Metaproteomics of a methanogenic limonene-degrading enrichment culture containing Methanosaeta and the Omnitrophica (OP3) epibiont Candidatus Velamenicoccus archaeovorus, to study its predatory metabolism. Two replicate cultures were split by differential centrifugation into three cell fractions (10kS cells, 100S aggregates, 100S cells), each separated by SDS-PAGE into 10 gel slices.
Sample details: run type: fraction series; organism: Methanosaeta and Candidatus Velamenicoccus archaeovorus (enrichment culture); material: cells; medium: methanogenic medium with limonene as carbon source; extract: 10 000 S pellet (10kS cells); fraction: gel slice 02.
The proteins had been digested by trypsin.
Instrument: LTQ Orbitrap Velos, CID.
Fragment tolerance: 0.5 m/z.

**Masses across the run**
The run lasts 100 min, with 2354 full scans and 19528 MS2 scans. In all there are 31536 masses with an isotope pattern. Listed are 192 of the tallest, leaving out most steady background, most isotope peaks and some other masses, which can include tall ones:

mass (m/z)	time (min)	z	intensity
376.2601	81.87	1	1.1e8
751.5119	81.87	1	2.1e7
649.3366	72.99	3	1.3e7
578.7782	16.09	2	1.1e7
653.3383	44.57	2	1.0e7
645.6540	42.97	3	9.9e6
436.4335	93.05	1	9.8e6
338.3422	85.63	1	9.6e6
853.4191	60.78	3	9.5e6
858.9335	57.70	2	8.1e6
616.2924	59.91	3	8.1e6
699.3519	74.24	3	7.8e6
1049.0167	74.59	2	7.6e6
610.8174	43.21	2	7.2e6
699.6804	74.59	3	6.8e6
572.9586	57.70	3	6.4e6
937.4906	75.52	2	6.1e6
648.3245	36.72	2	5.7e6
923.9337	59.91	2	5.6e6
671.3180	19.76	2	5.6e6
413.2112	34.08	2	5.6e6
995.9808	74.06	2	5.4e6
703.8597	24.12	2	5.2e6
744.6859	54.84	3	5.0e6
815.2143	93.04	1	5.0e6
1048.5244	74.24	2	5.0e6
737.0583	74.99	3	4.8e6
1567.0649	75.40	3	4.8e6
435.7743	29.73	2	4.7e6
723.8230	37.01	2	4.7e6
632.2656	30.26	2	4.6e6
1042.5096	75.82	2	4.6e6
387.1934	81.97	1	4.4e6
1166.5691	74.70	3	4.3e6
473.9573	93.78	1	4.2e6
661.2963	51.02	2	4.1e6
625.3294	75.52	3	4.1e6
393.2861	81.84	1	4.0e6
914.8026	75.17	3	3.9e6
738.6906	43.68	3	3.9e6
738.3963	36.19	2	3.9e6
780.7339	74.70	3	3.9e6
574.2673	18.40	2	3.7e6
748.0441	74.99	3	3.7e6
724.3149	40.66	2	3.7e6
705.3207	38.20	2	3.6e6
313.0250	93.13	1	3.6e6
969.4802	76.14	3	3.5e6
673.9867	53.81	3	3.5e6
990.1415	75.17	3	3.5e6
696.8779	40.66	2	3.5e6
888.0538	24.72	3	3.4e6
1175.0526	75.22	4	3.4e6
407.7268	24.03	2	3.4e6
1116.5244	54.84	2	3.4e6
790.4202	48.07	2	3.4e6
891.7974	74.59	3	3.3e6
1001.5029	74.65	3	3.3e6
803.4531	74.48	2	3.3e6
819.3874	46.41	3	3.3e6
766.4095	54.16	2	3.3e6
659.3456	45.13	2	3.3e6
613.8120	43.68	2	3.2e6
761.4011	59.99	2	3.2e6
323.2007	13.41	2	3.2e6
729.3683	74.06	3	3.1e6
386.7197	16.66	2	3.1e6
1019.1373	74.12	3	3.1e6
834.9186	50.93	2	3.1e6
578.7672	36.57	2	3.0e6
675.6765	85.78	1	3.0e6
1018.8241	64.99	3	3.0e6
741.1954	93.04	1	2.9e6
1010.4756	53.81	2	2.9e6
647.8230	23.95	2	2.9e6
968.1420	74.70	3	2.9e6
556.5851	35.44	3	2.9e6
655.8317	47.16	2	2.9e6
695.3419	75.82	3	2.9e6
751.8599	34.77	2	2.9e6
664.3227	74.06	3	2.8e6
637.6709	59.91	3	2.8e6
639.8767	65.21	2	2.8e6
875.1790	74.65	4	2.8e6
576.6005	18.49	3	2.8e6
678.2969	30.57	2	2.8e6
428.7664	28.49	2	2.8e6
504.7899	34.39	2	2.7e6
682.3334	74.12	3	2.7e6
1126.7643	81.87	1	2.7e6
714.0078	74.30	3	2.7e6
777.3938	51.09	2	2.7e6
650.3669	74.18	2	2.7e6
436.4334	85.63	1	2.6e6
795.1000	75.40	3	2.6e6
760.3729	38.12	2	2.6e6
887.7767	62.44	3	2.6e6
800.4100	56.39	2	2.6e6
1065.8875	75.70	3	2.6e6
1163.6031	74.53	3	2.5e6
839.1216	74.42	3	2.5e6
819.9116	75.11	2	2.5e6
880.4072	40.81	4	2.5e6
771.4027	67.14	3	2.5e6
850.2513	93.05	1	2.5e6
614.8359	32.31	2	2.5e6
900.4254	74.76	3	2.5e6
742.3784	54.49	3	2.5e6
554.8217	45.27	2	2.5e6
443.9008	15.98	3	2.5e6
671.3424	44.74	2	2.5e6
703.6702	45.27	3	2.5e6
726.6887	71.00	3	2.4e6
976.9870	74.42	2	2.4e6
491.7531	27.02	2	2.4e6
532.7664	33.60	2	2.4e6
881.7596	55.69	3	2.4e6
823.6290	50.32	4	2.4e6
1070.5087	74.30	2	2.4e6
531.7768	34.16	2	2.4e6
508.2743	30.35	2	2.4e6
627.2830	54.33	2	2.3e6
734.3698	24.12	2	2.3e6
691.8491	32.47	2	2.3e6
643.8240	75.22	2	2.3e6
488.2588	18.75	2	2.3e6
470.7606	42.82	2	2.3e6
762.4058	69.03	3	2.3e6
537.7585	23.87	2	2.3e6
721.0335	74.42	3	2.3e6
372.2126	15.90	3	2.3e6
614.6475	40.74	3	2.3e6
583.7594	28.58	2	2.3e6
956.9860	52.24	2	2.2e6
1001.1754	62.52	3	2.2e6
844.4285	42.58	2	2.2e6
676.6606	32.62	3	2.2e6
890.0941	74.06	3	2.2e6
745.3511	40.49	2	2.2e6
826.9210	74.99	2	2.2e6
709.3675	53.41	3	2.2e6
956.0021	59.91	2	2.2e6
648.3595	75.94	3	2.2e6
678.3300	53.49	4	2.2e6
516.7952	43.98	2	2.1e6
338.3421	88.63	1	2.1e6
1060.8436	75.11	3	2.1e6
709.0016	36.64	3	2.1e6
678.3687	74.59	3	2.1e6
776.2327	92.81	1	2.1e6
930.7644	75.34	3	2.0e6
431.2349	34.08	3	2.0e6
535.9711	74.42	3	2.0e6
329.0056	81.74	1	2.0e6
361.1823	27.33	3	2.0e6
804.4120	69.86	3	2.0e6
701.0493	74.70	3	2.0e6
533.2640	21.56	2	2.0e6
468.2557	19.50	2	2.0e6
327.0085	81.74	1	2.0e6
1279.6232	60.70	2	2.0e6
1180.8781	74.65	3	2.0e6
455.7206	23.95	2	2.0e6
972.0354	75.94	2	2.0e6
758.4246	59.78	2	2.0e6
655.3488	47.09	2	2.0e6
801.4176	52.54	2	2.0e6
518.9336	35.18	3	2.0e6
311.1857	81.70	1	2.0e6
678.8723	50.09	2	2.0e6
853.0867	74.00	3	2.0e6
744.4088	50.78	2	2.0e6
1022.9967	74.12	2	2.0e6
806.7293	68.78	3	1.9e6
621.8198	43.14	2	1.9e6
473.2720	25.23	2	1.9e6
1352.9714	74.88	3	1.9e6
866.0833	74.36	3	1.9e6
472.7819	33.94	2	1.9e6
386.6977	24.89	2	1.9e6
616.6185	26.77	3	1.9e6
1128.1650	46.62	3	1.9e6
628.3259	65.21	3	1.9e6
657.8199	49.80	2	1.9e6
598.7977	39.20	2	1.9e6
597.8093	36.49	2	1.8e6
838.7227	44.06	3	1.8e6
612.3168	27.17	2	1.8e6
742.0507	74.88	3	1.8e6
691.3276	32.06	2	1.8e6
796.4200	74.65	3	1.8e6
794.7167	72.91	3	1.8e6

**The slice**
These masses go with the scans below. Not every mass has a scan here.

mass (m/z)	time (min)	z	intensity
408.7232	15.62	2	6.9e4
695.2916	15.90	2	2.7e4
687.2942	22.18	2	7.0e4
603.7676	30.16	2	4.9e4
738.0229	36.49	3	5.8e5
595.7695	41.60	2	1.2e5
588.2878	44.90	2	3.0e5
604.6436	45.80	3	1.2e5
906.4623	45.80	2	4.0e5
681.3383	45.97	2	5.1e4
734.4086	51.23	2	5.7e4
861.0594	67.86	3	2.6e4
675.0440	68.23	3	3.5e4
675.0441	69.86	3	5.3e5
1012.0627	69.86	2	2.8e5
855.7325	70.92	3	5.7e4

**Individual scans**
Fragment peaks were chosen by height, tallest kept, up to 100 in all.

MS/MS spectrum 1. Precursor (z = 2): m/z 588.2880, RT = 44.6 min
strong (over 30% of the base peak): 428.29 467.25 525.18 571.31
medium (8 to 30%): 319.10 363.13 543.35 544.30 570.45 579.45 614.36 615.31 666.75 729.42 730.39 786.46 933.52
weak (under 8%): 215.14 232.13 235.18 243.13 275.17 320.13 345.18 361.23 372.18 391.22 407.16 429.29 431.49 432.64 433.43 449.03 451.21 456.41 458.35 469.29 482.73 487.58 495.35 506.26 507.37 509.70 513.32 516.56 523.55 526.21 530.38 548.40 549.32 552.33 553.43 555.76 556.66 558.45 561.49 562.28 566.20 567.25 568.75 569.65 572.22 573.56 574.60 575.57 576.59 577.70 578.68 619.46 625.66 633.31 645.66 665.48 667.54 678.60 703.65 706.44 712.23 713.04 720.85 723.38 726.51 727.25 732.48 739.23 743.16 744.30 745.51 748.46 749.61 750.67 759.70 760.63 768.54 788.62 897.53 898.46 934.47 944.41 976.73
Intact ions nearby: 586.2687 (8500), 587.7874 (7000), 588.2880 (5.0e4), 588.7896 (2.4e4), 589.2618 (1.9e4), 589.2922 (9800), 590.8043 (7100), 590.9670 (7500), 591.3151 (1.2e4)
Peaks accounted for: 232.13 = y2+, 428.29 = y4+, 543.35 = y5+, 614.36 = y6+, 729.42 = y7+, 786.46 = y8+, 933.52 = y9+, 467.25 = y9++, 243.13 = b2+, 562.28 = b5+, 633.31 = b6+, 748.46 = b7+, 944.41 = b9+, 372.18 = b3-H2O+, 579.45 = precursor-H2O++, 749.61 = b7+ isotope, 934.47 = y9+ isotope
Leading candidate: ELFGDADPVGR - near certain

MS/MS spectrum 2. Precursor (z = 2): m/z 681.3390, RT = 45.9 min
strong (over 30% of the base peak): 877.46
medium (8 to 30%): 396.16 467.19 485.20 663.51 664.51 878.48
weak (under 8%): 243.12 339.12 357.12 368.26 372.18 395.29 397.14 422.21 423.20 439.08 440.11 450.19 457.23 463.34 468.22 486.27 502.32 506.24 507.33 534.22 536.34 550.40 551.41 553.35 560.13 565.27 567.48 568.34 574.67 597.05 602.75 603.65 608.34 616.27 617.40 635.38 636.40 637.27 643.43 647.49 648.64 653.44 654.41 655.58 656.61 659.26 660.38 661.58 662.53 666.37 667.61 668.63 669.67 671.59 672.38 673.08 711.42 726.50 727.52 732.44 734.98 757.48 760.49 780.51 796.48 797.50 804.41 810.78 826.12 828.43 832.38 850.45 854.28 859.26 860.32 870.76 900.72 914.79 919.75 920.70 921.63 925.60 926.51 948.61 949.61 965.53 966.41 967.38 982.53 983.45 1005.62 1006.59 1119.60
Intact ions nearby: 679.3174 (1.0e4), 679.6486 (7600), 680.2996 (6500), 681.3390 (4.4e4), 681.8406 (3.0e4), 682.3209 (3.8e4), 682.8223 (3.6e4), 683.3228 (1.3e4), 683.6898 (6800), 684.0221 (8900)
Peaks accounted for: 617.40 = y5+, 877.46 = y7+, 948.61 = y8+, 1005.62 = y9+, 1119.60 = y10+, 485.20 = b5+, 339.12 = b3-H2O+, 396.16 = b4-H2O+, 467.19 = b5-H2O+, 457.23 = a5+, 486.27 = b5+ isotope, 878.48 = y7+ isotope, 949.61 = y8+ isotope, 1006.59 = y9+ isotope
Leading candidate: ELNGAPYDDLVR - near certain

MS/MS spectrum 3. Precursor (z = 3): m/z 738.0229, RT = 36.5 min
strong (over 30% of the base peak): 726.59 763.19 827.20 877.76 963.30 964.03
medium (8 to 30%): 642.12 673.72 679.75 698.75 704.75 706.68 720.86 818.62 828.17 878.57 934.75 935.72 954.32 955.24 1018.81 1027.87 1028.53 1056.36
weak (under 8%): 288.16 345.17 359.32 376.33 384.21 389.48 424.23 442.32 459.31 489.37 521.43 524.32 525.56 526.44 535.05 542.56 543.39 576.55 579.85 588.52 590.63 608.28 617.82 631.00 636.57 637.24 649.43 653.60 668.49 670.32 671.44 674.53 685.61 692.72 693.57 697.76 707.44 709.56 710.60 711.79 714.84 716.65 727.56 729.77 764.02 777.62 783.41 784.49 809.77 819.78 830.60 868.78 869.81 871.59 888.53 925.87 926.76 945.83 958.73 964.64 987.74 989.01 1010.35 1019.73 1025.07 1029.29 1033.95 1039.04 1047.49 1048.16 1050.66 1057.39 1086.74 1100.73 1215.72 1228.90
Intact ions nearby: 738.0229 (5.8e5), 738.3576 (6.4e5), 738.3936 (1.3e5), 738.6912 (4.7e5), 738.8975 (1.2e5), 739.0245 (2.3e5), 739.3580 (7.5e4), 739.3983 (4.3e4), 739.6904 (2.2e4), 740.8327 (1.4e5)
Peaks accounted for: 521.43 = y5+, 576.55 = y11++, 642.12 = y12++, 706.68 = y13++, 763.19 = y14++, 827.20 = y15++, 877.76 = y16++, 934.75 = y17++, 1027.87 = y19++, 1056.36 = y20++, 704.75 = y20+++, 288.16 = b3+, 670.32 = b7-H2O+, 954.32 = y18-H2O++ or y18-NH3++, 963.30 = y18++ or y9+, 1018.81 = y19-H2O++ or y19-NH3++
Leading candidate: TGEGNTQIEMTSADKQGVFAK - near certain

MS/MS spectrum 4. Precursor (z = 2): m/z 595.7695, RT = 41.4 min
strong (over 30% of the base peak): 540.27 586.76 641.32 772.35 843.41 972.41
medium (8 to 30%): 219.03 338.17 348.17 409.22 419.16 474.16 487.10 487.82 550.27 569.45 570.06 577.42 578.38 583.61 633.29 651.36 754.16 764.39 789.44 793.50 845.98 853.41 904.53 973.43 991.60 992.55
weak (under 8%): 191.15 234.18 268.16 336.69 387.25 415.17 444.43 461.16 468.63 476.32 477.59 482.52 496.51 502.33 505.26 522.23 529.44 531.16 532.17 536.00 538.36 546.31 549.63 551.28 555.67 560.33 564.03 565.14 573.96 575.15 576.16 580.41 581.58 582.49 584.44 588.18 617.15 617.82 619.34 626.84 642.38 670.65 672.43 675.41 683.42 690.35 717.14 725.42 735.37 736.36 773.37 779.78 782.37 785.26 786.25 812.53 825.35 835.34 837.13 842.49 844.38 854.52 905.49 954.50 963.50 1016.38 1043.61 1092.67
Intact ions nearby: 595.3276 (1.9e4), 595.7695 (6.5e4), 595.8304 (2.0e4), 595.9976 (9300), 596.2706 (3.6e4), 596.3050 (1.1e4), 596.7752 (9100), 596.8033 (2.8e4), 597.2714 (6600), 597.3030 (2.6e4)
Peaks accounted for: 338.17 = y2+, 409.22 = y3+, 540.27 = y4+, 641.32 = y5+, 772.35 = y6+, 843.41 = y7+, 972.41 = y8+, 219.03 = b2+, 348.17 = b3+, 419.16 = b4+, 550.27 = b5+, 651.36 = b6+, 782.37 = b7+, 853.41 = b8+, 1016.38 = b9+, 954.50 = y8-H2O+, 532.17 = b5-H2O+, 633.29 = b6-H2O+, 764.39 = b7-H2O+, 835.34 = b8-H2O+, 191.15 = a2+, 586.76 = precursor-H2O++, 551.28 = b5+ isotope, 642.38 = y5+ isotope, 773.37 = y6+ isotope, 844.38 = y7+ isotope, 854.52 = b8+ isotope, 973.43 = y8+ isotope
Leading candidate: FAEAMTMAYR - near certain

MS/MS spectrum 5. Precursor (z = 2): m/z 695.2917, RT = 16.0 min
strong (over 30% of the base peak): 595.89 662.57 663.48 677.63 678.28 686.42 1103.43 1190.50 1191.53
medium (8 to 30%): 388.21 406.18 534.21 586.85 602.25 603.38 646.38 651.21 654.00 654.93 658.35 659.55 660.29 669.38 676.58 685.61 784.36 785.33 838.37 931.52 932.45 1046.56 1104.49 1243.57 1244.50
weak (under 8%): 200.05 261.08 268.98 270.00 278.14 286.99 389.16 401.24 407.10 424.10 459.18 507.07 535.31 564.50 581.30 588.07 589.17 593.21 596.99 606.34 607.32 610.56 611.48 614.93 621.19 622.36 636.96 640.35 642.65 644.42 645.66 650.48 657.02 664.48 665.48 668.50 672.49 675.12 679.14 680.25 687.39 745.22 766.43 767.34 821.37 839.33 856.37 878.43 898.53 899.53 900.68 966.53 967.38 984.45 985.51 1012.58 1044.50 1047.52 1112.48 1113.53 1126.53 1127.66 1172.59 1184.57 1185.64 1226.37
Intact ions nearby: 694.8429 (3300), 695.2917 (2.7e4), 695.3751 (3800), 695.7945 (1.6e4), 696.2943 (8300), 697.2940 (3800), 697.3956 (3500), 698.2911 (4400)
Peaks accounted for: 278.14 = y2+, 406.18 = y3+, 534.21 = y4+, 784.36 = y6+, 931.52 = y7+, 1046.56 = y8+, 1103.43 = y9+, 1190.50 = y10+, 595.89 = y10++, 200.05 = b2+, 459.18 = b5+, 606.34 = b6+, 856.37 = b8+, 984.45 = b9+, 1112.48 = b10+, 1243.57 = b11+, 261.08 = y2-NH3+, 388.21 = y3-H2O+, 766.43 = y6-H2O+, 767.34 = y6-NH3+, 586.85 = y10-H2O++, 589.17 = b6-NH3+, 838.37 = b8-H2O+, 967.38 = b9-NH3+, 1226.37 = b11-NH3+, 686.42 = precursor-H2O++, 407.10 = y3+ isotope, 535.31 = y4+ isotope, 607.32 = b6+ isotope, 785.33 = y6+ isotope, 932.45 = y7+ isotope, 985.51 = b9+ isotope, 1047.52 = y8+ isotope, 1104.49 = y9+ isotope, 1113.53 = b10+ isotope, 1191.53 = y10+ isotope
Leading candidate: AQSGDM(ox)SYQQMK - near certain

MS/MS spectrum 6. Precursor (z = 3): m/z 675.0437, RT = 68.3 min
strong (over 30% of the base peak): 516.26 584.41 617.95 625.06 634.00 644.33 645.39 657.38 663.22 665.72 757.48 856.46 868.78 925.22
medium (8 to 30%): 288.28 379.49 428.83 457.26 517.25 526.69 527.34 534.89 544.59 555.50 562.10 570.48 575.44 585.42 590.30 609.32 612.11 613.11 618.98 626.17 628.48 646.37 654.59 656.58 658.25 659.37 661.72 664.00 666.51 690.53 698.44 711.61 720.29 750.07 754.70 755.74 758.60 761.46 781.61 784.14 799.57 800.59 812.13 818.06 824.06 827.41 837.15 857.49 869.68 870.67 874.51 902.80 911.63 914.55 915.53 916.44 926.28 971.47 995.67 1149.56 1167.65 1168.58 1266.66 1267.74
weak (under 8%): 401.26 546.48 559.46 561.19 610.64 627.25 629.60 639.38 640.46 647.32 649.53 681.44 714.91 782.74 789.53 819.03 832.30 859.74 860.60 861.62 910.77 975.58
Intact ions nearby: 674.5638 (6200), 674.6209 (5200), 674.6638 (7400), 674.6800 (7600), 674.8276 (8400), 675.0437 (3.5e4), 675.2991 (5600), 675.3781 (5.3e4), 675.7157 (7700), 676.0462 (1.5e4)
Peaks accounted for: 288.28 = y2+, 401.26 = y3+, 516.26 = y4+, 644.33 = y5+, 757.48 = y6+, 856.46 = y7+, 555.50 = y10++, 613.11 = y11++, 663.22 = y12++, 720.29 = y13++, 784.14 = y14++, 457.26 = b5+, 698.44 = b7+, 799.57 = b8+, 914.55 = b9+, 971.47 = b10+, 534.89 = b11++, 1167.65 = b12+, 584.41 = b12++, 1266.66 = b13+, 634.00 = b13++, 690.53 = b14++, 754.70 = b15++, 812.13 = b16++, 868.78 = b17++, 925.22 = b18++, 546.48 = y10-H2O++, 625.06 = b13-H2O++, 517.25 = y4+ isotope, 645.39 = y5+ isotope, 758.60 = y6+ isotope, 857.49 = y7+ isotope, 915.53 = b9+ isotope, 1168.58 = b12+ isotope, 1267.74 = b13+ isotope
Leading candidate: VTAGQQLTDGPVVLQDILR - near certain

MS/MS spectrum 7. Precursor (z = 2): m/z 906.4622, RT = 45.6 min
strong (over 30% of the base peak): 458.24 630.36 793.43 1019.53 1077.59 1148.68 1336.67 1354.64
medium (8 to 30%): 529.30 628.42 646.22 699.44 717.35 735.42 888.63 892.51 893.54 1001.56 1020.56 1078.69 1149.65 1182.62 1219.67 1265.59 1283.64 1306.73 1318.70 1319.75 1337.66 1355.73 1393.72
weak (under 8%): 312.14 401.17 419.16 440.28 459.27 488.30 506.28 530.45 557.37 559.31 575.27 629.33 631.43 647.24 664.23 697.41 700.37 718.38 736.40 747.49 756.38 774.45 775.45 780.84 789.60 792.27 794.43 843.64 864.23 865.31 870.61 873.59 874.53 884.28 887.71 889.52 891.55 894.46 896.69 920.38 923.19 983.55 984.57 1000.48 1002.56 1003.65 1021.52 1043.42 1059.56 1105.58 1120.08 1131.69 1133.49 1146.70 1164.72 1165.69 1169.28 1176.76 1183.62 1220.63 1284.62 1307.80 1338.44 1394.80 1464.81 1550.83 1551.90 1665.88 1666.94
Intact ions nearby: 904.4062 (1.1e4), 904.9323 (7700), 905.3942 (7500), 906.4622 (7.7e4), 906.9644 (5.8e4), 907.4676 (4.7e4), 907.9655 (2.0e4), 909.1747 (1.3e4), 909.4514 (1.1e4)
Peaks accounted for: 458.24 = y4+, 529.30 = y5+, 630.36 = y6+, 793.43 = y7+, 892.51 = y8+, 1020.56 = y9+, 1077.59 = y10+, 1148.68 = y11+, 1219.67 = y12+, 1306.73 = y13+, 1393.72 = y14+, 697.41 = y14++, 1464.81 = y15+, 419.16 = b4+, 506.28 = b5+, 735.42 = b8+, 920.38 = b10+, 1019.53 = b11+, 1182.62 = b12+, 1283.64 = b13+, 1354.64 = b14+, 1550.83 = b16+, 1665.88 = b17+, 440.28 = y4-H2O+, 1059.56 = y10-H2O+, 1131.69 = y11-NH3+, 401.17 = b4-H2O+, 488.30 = b5-H2O+, 575.27 = b6-H2O+, 646.22 = b7-H2O+, 717.35 = b8-H2O+, 774.45 = b9-H2O+, 1001.56 = b11-H2O+, 1265.59 = b13-H2O+, 1336.67 = b14-H2O+, 459.27 = y4+ isotope, 530.45 = y5+ isotope, 631.43 = y6+ isotope, 647.24 = b7-H2O+ isotope, 736.40 = b8+ isotope, 794.43 = y7+ isotope, 893.54 = y8+ isotope, 1021.52 = y9+ isotope, 1078.69 = y10+ isotope, 1149.65 = y11+ isotope, 1183.62 = b12+ isotope, 1220.63 = y12+ isotope, 1284.62 = b13+ isotope, 1307.80 = y13+ isotope, 1355.73 = b14+ isotope, 1394.80 = y14+ isotope, 1551.90 = b16+ isotope, 1666.94 = b17+ isotope
Leading candidate: SFLASSAAGQVYTAPVDK - near certain

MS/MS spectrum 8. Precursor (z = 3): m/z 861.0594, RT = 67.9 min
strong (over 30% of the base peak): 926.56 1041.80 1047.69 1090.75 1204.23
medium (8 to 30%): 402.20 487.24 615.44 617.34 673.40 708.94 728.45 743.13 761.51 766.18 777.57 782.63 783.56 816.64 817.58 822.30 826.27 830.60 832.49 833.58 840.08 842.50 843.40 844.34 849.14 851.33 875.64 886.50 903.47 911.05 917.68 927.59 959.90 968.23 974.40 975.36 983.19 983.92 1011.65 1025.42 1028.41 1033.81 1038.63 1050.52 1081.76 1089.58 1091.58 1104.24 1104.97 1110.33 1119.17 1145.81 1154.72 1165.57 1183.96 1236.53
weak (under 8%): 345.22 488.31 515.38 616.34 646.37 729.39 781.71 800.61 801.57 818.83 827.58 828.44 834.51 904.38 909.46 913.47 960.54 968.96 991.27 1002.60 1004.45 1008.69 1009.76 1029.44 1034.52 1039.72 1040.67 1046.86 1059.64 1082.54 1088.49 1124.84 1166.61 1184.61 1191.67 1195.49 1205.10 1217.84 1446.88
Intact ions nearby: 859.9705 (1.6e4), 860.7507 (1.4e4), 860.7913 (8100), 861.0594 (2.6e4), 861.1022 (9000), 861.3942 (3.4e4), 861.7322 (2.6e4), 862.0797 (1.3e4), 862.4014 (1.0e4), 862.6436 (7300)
Peaks accounted for: 345.22 = y3+, 402.20 = y4+, 515.38 = y5+, 646.37 = y6+, 761.51 = y7+, 832.49 = y8+, 903.47 = y9+, 1050.52 = y10+, 1165.57 = y11+, 1236.53 = y12+, 777.57 = y15++, 1008.69 = y19++, 1028.41 = b9+, 673.40 = b12++, 708.94 = b13++, 766.18 = b14++, 840.08 = b15++, 875.64 = b16++, 911.05 = b17++, 1033.81 = b19++, 1090.75 = b20++, 1119.17 = b21++, 1154.72 = b22++, 1204.23 = b23++, 909.46 = b8-H2O+, 833.58 = y8+ isotope, 904.38 = y9+ isotope, 1029.44 = b9+ isotope, 1166.61 = y11+ isotope
Leading candidate: NHSVQM(ox)VDTPGYADFAADMLGAVR - very likely

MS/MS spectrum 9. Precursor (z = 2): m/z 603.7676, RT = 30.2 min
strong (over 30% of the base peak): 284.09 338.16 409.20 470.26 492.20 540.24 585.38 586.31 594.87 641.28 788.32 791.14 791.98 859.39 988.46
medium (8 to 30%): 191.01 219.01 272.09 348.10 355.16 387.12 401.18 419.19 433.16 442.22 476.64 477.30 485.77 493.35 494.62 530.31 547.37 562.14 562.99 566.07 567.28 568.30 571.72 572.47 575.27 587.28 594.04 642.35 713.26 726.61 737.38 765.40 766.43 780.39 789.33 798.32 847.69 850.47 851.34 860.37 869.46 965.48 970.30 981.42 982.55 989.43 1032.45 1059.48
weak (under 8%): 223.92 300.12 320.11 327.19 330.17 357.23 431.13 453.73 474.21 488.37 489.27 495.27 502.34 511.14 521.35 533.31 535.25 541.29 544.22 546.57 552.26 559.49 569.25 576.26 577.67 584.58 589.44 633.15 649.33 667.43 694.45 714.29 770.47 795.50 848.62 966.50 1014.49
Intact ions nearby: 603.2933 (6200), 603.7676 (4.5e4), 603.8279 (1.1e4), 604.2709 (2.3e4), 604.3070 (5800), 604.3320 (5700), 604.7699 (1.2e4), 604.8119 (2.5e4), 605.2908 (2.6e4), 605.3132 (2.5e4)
Against scan 4, the neutral mass is about 16.00 Da heavier. Shared peaks include that scan's b2+, b3+, b4+, y2+, y3+, y4+ and y5+. Moved by the same mass: scan 4's b5+ to 566.07, b7+ to 798.32, b8+ to 869.46, b9+ to 1032.45, y6+ to 788.32.
Peaks accounted for: 338.16 = y2+, 409.20 = y3+, 540.24 = y4+, 641.28 = y5+, 788.32 = y6+, 859.39 = y7+, 988.46 = y8+, 1059.48 = y9+, 530.31 = y9++, 219.01 = b2+, 348.10 = b3+, 419.19 = b4+, 566.07 = b5+, 798.32 = b7+, 869.46 = b8+, 1032.45 = b9+, 330.17 = b3-H2O+, 401.18 = b4-H2O+, 649.33 = b6-H2O+, 851.34 = b8-H2O+, 1014.49 = b9-H2O+, 191.01 = a2+, 594.87 = precursor-H2O++, 541.29 = y4+ isotope, 642.35 = y5+ isotope, 789.33 = y6+ isotope, 860.37 = y7+ isotope, 989.43 = y8+ isotope
Leading candidate: FAEAM(ox)TMAYR - near certain

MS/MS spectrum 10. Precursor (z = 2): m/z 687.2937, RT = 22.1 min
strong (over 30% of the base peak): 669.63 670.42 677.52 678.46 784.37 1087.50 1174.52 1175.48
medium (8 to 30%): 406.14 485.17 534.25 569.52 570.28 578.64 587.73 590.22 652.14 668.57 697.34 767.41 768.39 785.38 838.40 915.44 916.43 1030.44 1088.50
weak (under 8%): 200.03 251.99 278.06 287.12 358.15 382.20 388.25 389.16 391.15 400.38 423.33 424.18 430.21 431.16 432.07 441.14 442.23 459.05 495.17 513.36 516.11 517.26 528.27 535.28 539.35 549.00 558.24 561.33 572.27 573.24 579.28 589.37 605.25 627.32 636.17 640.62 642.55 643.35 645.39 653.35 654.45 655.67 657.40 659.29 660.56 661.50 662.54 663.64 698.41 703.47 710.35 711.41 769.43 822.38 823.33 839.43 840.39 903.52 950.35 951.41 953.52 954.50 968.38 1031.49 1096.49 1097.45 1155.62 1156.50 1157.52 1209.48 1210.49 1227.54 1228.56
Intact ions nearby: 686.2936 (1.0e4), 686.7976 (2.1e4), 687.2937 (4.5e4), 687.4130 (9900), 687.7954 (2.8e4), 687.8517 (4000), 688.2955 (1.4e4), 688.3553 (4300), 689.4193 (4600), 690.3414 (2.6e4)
Relative to scan 5, this peptide measures about 16.00 Da lighter. Shared peaks include scan 5's b2+, y3+, y4+ and y6+. Shifted by that mass: that scan's b6+ to 590.22, b9+ to 968.38, b10+ to 1096.49, b11+ to 1227.54, y7+ to 915.44.
Peaks accounted for: 406.14 = y3+, 534.25 = y4+, 697.34 = y5+, 784.37 = y6+, 915.44 = y7+, 1030.44 = y8+, 1087.50 = y9+, 1174.52 = y10+, 587.73 = y10++, 652.14 = y11++, 200.03 = b2+, 287.12 = b3+, 590.22 = b6+, 968.38 = b9+, 1096.49 = b10+, 1227.54 = b11+, 388.25 = y3-H2O+, 767.41 = y6-NH3+, 1156.50 = y10-H2O+, 441.14 = b5-H2O+, 572.27 = b6-H2O+, 659.29 = b7-H2O+, 822.38 = b8-H2O+, 950.35 = b9-H2O+, 1209.48 = b11-H2O+, 678.46 = precursor-H2O++, 535.28 = y4+ isotope, 698.41 = y5+ isotope, 768.39 = y6-NH3+ isotope, 785.38 = y6+ isotope, 916.43 = y7+ isotope, 1031.49 = y8+ isotope, 1088.50 = y9+ isotope, 1097.45 = b10+ isotope, 1175.48 = y10+ isotope, 1228.56 = b11+ isotope
Leading candidate: AQSGDMSYQQMK - near certain

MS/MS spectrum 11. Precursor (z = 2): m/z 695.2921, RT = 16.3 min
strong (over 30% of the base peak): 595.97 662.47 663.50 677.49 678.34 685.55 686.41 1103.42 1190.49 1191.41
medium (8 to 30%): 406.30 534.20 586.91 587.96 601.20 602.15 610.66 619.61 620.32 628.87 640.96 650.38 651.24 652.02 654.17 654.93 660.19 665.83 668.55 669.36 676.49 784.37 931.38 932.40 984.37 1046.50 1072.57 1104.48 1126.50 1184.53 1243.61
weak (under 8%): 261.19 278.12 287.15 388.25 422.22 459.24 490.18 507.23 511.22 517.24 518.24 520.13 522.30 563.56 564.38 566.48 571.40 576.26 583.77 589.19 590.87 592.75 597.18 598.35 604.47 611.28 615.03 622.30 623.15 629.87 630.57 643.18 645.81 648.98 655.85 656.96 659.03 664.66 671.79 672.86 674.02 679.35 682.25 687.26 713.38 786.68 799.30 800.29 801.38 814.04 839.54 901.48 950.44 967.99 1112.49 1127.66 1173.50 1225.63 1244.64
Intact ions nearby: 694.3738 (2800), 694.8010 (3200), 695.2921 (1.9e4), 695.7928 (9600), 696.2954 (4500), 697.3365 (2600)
Same precursor as scan 5 and at about the same time. The peaks in common include scan 5's y3+, y4+, y6+, y7+, y8+, y9+, y10+ and y10++.
Peaks accounted for: 278.12 = y2+, 406.30 = y3+, 534.20 = y4+, 784.37 = y6+, 931.38 = y7+, 1046.50 = y8+, 1103.42 = y9+, 1190.49 = y10+, 595.97 = y10++, 287.15 = b3+, 459.24 = b5+, 984.37 = b9+, 1112.49 = b10+, 1243.61 = b11+, 261.19 = y2-NH3+, 388.25 = y3-H2O+, 517.24 = y4-NH3+, 1173.50 = y10-NH3+, 586.91 = y10-H2O++, 686.41 = precursor-H2O++, 932.40 = y7+ isotope, 1104.48 = y9+ isotope, 1191.41 = y10+ isotope, 1244.64 = b11+ isotope
Leading candidate: AQSGDM(ox)SYQQMK - near certain

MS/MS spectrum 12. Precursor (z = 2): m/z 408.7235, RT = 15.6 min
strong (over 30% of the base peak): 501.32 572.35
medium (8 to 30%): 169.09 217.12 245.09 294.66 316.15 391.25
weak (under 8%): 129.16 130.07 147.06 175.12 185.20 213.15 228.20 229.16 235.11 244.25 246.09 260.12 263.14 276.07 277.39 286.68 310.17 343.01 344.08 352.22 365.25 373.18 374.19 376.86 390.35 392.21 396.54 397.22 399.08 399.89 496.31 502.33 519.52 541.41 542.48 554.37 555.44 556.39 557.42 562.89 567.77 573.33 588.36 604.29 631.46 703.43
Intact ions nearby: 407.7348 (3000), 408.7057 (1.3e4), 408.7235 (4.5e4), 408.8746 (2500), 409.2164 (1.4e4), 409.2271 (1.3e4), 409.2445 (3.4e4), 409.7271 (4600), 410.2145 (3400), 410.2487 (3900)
Peaks accounted for: 175.12 = y1+, 501.32 = y4+, 572.35 = y5+, 286.68 = y5++, 703.43 = y6+, 352.22 = y6++, 245.09 = b2+, 316.15 = b3+, 217.12 = a2+, 399.89 = precursor-H2O++, 502.33 = y4+ isotope, 573.33 = y5+ isotope
Leading candidate: IMAPTQR - very likely

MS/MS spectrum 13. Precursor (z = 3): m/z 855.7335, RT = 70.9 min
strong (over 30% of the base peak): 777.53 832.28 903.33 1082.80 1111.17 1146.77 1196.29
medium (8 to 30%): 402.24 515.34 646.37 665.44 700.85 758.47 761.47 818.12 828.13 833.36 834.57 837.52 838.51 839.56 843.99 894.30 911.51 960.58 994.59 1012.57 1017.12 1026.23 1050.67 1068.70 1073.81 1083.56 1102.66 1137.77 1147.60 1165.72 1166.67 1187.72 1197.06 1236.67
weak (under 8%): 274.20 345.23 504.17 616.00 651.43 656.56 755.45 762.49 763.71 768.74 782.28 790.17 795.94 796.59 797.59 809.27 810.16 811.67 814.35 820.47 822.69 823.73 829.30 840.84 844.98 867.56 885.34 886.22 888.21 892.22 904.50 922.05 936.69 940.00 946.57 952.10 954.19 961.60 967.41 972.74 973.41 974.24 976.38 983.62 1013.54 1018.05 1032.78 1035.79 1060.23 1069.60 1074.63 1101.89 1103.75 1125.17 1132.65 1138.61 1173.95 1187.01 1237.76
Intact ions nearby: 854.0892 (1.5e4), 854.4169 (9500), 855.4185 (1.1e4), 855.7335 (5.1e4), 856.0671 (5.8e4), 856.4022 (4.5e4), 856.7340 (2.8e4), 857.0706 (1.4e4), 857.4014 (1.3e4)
Against scan 8, the neutral mass is about 15.98 Da lighter. Recurring here: that scan's y4+, y5+, y6+, y7+, y10+, y11+, y12+ and y15++. Moved by the same mass, divided by the ion's charge: scan 8's b9+ to 1012.57, b12++ to 665.44, b14++ to 758.47, b16++ to 867.56, b19++ to 1026.23.
Peaks accounted for: 274.20 = y2+, 345.23 = y3+, 402.24 = y4+, 515.34 = y5+, 646.37 = y6+, 761.47 = y7+, 1050.67 = y10+, 1165.72 = y11+, 1236.67 = y12+, 777.53 = y15++, 828.13 = y16++, 818.12 = y23+++, 796.59 = b7+, 911.51 = b8+, 1012.57 = b9+, 665.44 = b12++, 758.47 = b14++, 867.56 = b16++, 960.58 = b18++, 1026.23 = b19++, 1082.80 = b20++, 1111.17 = b21++, 1146.77 = b22++, 1196.29 = b23++, 994.59 = b9-H2O+, 1017.12 = b19-H2O++, 1073.81 = b20-H2O++, 1137.77 = b22-H2O++, 832.28 = b15++ or y8+, 903.33 = b17++ or y9+, 762.49 = y7+ isotope, 1013.54 = b9+ isotope, 1237.76 = y12+ isotope
Leading candidate: NHSVQMVDTPGYADFAADMLGAVR - near certain

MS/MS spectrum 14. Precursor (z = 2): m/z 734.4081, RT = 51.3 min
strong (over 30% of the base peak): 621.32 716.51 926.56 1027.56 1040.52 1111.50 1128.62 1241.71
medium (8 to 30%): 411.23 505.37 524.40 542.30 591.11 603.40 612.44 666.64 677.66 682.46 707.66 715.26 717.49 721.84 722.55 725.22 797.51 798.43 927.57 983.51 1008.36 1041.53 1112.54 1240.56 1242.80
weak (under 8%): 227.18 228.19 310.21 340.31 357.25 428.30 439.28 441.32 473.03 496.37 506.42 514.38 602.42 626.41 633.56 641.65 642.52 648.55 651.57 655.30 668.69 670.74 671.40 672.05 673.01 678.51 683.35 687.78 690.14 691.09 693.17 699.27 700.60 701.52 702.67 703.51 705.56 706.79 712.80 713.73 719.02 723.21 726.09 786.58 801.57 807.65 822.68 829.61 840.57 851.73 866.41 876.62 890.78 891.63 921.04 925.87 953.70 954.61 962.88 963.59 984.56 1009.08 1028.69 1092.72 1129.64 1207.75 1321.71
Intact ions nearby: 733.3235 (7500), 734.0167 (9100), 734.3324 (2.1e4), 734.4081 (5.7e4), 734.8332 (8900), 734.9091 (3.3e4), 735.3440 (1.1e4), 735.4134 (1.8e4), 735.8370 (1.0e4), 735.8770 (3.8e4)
Peaks accounted for: 439.28 = y3+, 602.42 = y4+, 926.56 = y7+, 1027.56 = y8+, 1128.62 = y9+, 1241.71 = y10+, 621.32 = y10++, 227.18 = b2+, 340.31 = b3+, 441.32 = b4+, 542.30 = b5+, 1321.71 = b11+, 505.37 = y8-H2O++, 612.44 = y10-H2O++, 524.40 = b5-H2O+, 725.22 = precursor-H2O++, 927.57 = y7+ isotope, 1028.69 = y8+ isotope, 1129.64 = y9+ isotope, 1242.80 = y10+ isotope
Leading candidate: IIITTPNLYYEK - near certain

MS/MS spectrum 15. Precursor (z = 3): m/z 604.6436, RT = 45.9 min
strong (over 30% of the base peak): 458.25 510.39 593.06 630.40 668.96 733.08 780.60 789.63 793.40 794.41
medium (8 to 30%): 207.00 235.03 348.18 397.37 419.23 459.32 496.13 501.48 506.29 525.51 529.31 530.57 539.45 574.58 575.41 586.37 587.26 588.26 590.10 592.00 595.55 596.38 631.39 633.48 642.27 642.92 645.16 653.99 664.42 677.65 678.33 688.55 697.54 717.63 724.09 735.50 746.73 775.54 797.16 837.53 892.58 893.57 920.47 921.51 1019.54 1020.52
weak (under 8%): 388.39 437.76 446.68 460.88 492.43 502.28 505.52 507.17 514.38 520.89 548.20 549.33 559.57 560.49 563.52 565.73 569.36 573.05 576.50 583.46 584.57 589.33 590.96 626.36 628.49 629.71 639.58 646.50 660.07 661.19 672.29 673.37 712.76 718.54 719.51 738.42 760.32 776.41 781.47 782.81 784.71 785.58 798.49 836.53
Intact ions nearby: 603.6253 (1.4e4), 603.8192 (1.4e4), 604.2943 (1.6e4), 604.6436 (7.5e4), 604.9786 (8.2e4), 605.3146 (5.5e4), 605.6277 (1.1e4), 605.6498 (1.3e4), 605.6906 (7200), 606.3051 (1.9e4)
The same neutral mass as scan 7, in a different charge state and at about the same time. Recurring here: scan 7's b10+, b11+, y4+, y5+, y6+, y7+, y8+ and y14++.
Peaks accounted for: 458.25 = y4+, 529.31 = y5+, 630.40 = y6+, 793.40 = y7+, 892.58 = y8+, 539.45 = y10++, 653.99 = y13++, 697.54 = y14++, 733.08 = y15++, 789.63 = y16++, 235.03 = b2+, 348.18 = b3+, 419.23 = b4+, 506.29 = b5+, 664.42 = b7+, 735.50 = b8+, 920.47 = b10+, 460.88 = b10++, 1019.54 = b11+, 510.39 = b11++, 592.00 = b12++, 642.27 = b13++, 678.33 = b14++, 780.60 = y16-H2O++, 633.48 = b13-H2O++, 668.96 = b14-H2O++, 459.32 = y4+ isotope, 631.39 = y6+ isotope, 794.41 = y7+ isotope, 893.57 = y8+ isotope, 921.51 = b10+ isotope
Leading candidate: SFLASSAAGQVYTAPVDK - near certain

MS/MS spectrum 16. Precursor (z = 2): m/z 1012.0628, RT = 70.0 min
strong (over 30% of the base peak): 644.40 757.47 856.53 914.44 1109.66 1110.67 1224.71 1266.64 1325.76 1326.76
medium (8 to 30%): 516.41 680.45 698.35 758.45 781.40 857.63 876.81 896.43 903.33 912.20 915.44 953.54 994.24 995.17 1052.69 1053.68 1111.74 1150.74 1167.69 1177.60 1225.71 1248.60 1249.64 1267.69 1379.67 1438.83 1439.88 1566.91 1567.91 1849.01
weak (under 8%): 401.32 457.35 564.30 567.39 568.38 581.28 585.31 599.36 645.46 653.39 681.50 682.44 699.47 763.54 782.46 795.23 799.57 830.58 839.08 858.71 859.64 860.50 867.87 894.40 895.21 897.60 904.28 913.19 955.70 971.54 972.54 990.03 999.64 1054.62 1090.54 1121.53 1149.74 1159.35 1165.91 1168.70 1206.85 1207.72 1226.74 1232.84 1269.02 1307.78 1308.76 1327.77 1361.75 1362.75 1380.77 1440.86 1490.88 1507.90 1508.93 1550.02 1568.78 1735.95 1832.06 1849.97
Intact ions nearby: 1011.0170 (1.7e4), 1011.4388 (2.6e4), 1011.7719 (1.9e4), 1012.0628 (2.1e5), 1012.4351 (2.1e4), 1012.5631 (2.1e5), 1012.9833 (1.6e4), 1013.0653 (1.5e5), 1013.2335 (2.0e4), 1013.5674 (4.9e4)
The same neutral mass as scan 6, in a different charge state, but 2 min later. Shared peaks include scan 6's b10+, b12+, b13+, y3+, y4+, y5+, y6+ and y7+.
Peaks accounted for: 401.32 = y3+, 516.41 = y4+, 644.40 = y5+, 757.47 = y6+, 856.53 = y7+, 955.70 = y8+, 1052.69 = y9+, 1109.66 = y10+, 1224.71 = y11+, 1325.76 = y12+, 1438.83 = y13+, 1566.91 = y14+, 876.81 = y16++, 912.20 = y17++, 457.35 = b5+, 585.31 = b6+, 698.35 = b7+, 799.57 = b8+, 914.44 = b9+, 971.54 = b10+, 1167.69 = b12+, 1266.64 = b13+, 1379.67 = b14+, 1507.90 = b15+, 1735.95 = b17+, 1849.01 = b18+, 1207.72 = y11-NH3+, 1307.78 = y12-H2O+, 1308.76 = y12-NH3+, 567.39 = b6-H2O+, 680.45 = b7-H2O+, 781.40 = b8-H2O+, 896.43 = b9-H2O+, 1149.74 = b12-H2O+, 1248.60 = b13-H2O+, 1361.75 = b14-H2O+, 1362.75 = b14-NH3+, 1490.88 = b15-NH3+, 1832.06 = b18-NH3+, 953.54 = b10-H2O+ or y18-H2O++, 645.46 = y5+ isotope, 699.47 = b7+ isotope, 758.45 = y6+ isotope, 857.63 = y7+ isotope, 897.60 = b9-H2O+ isotope, 915.44 = b9+ isotope, 972.54 = b10+ isotope, 1053.68 = y9+ isotope, 1110.67 = y10+ isotope, 1168.70 = b12+ isotope, 1225.71 = y11+ isotope, 1267.69 = b13+ isotope, 1326.76 = y12+ isotope, 1380.77 = b14+ isotope, 1439.88 = y13+ isotope, 1508.93 = b15+ isotope, 1567.91 = y14+ isotope, 1849.97 = b18+ isotope
Leading candidate: VTAGQQLTDGPVVLQDILR - near certain

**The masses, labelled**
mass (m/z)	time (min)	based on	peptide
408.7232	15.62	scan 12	IMAPTQR
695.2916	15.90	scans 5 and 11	AQSGDM(ox)SYQQMK
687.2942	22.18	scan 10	AQSGDMSYQQMK
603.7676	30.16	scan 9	FAEAM(ox)TMAYR
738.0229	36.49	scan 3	TGEGNTQIEMTSADKQGVFAK
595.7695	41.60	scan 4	FAEAMTMAYR
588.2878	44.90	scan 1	ELFGDADPVGR
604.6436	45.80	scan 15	SFLASSAAGQVYTAPVDK
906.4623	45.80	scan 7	SFLASSAAGQVYTAPVDK
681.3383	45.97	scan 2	ELNGAPYDDLVR
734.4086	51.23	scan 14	IIITTPNLYYEK
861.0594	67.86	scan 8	NHSVQM(ox)VDTPGYADFAADMLGAVR
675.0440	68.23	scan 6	VTAGQQLTDGPVVLQDILR
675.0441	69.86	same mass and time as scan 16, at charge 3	VTAGQQLTDGPVVLQDILR
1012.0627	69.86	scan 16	VTAGQQLTDGPVVLQDILR
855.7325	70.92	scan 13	NHSVQMVDTPGYADFAADMLGAVR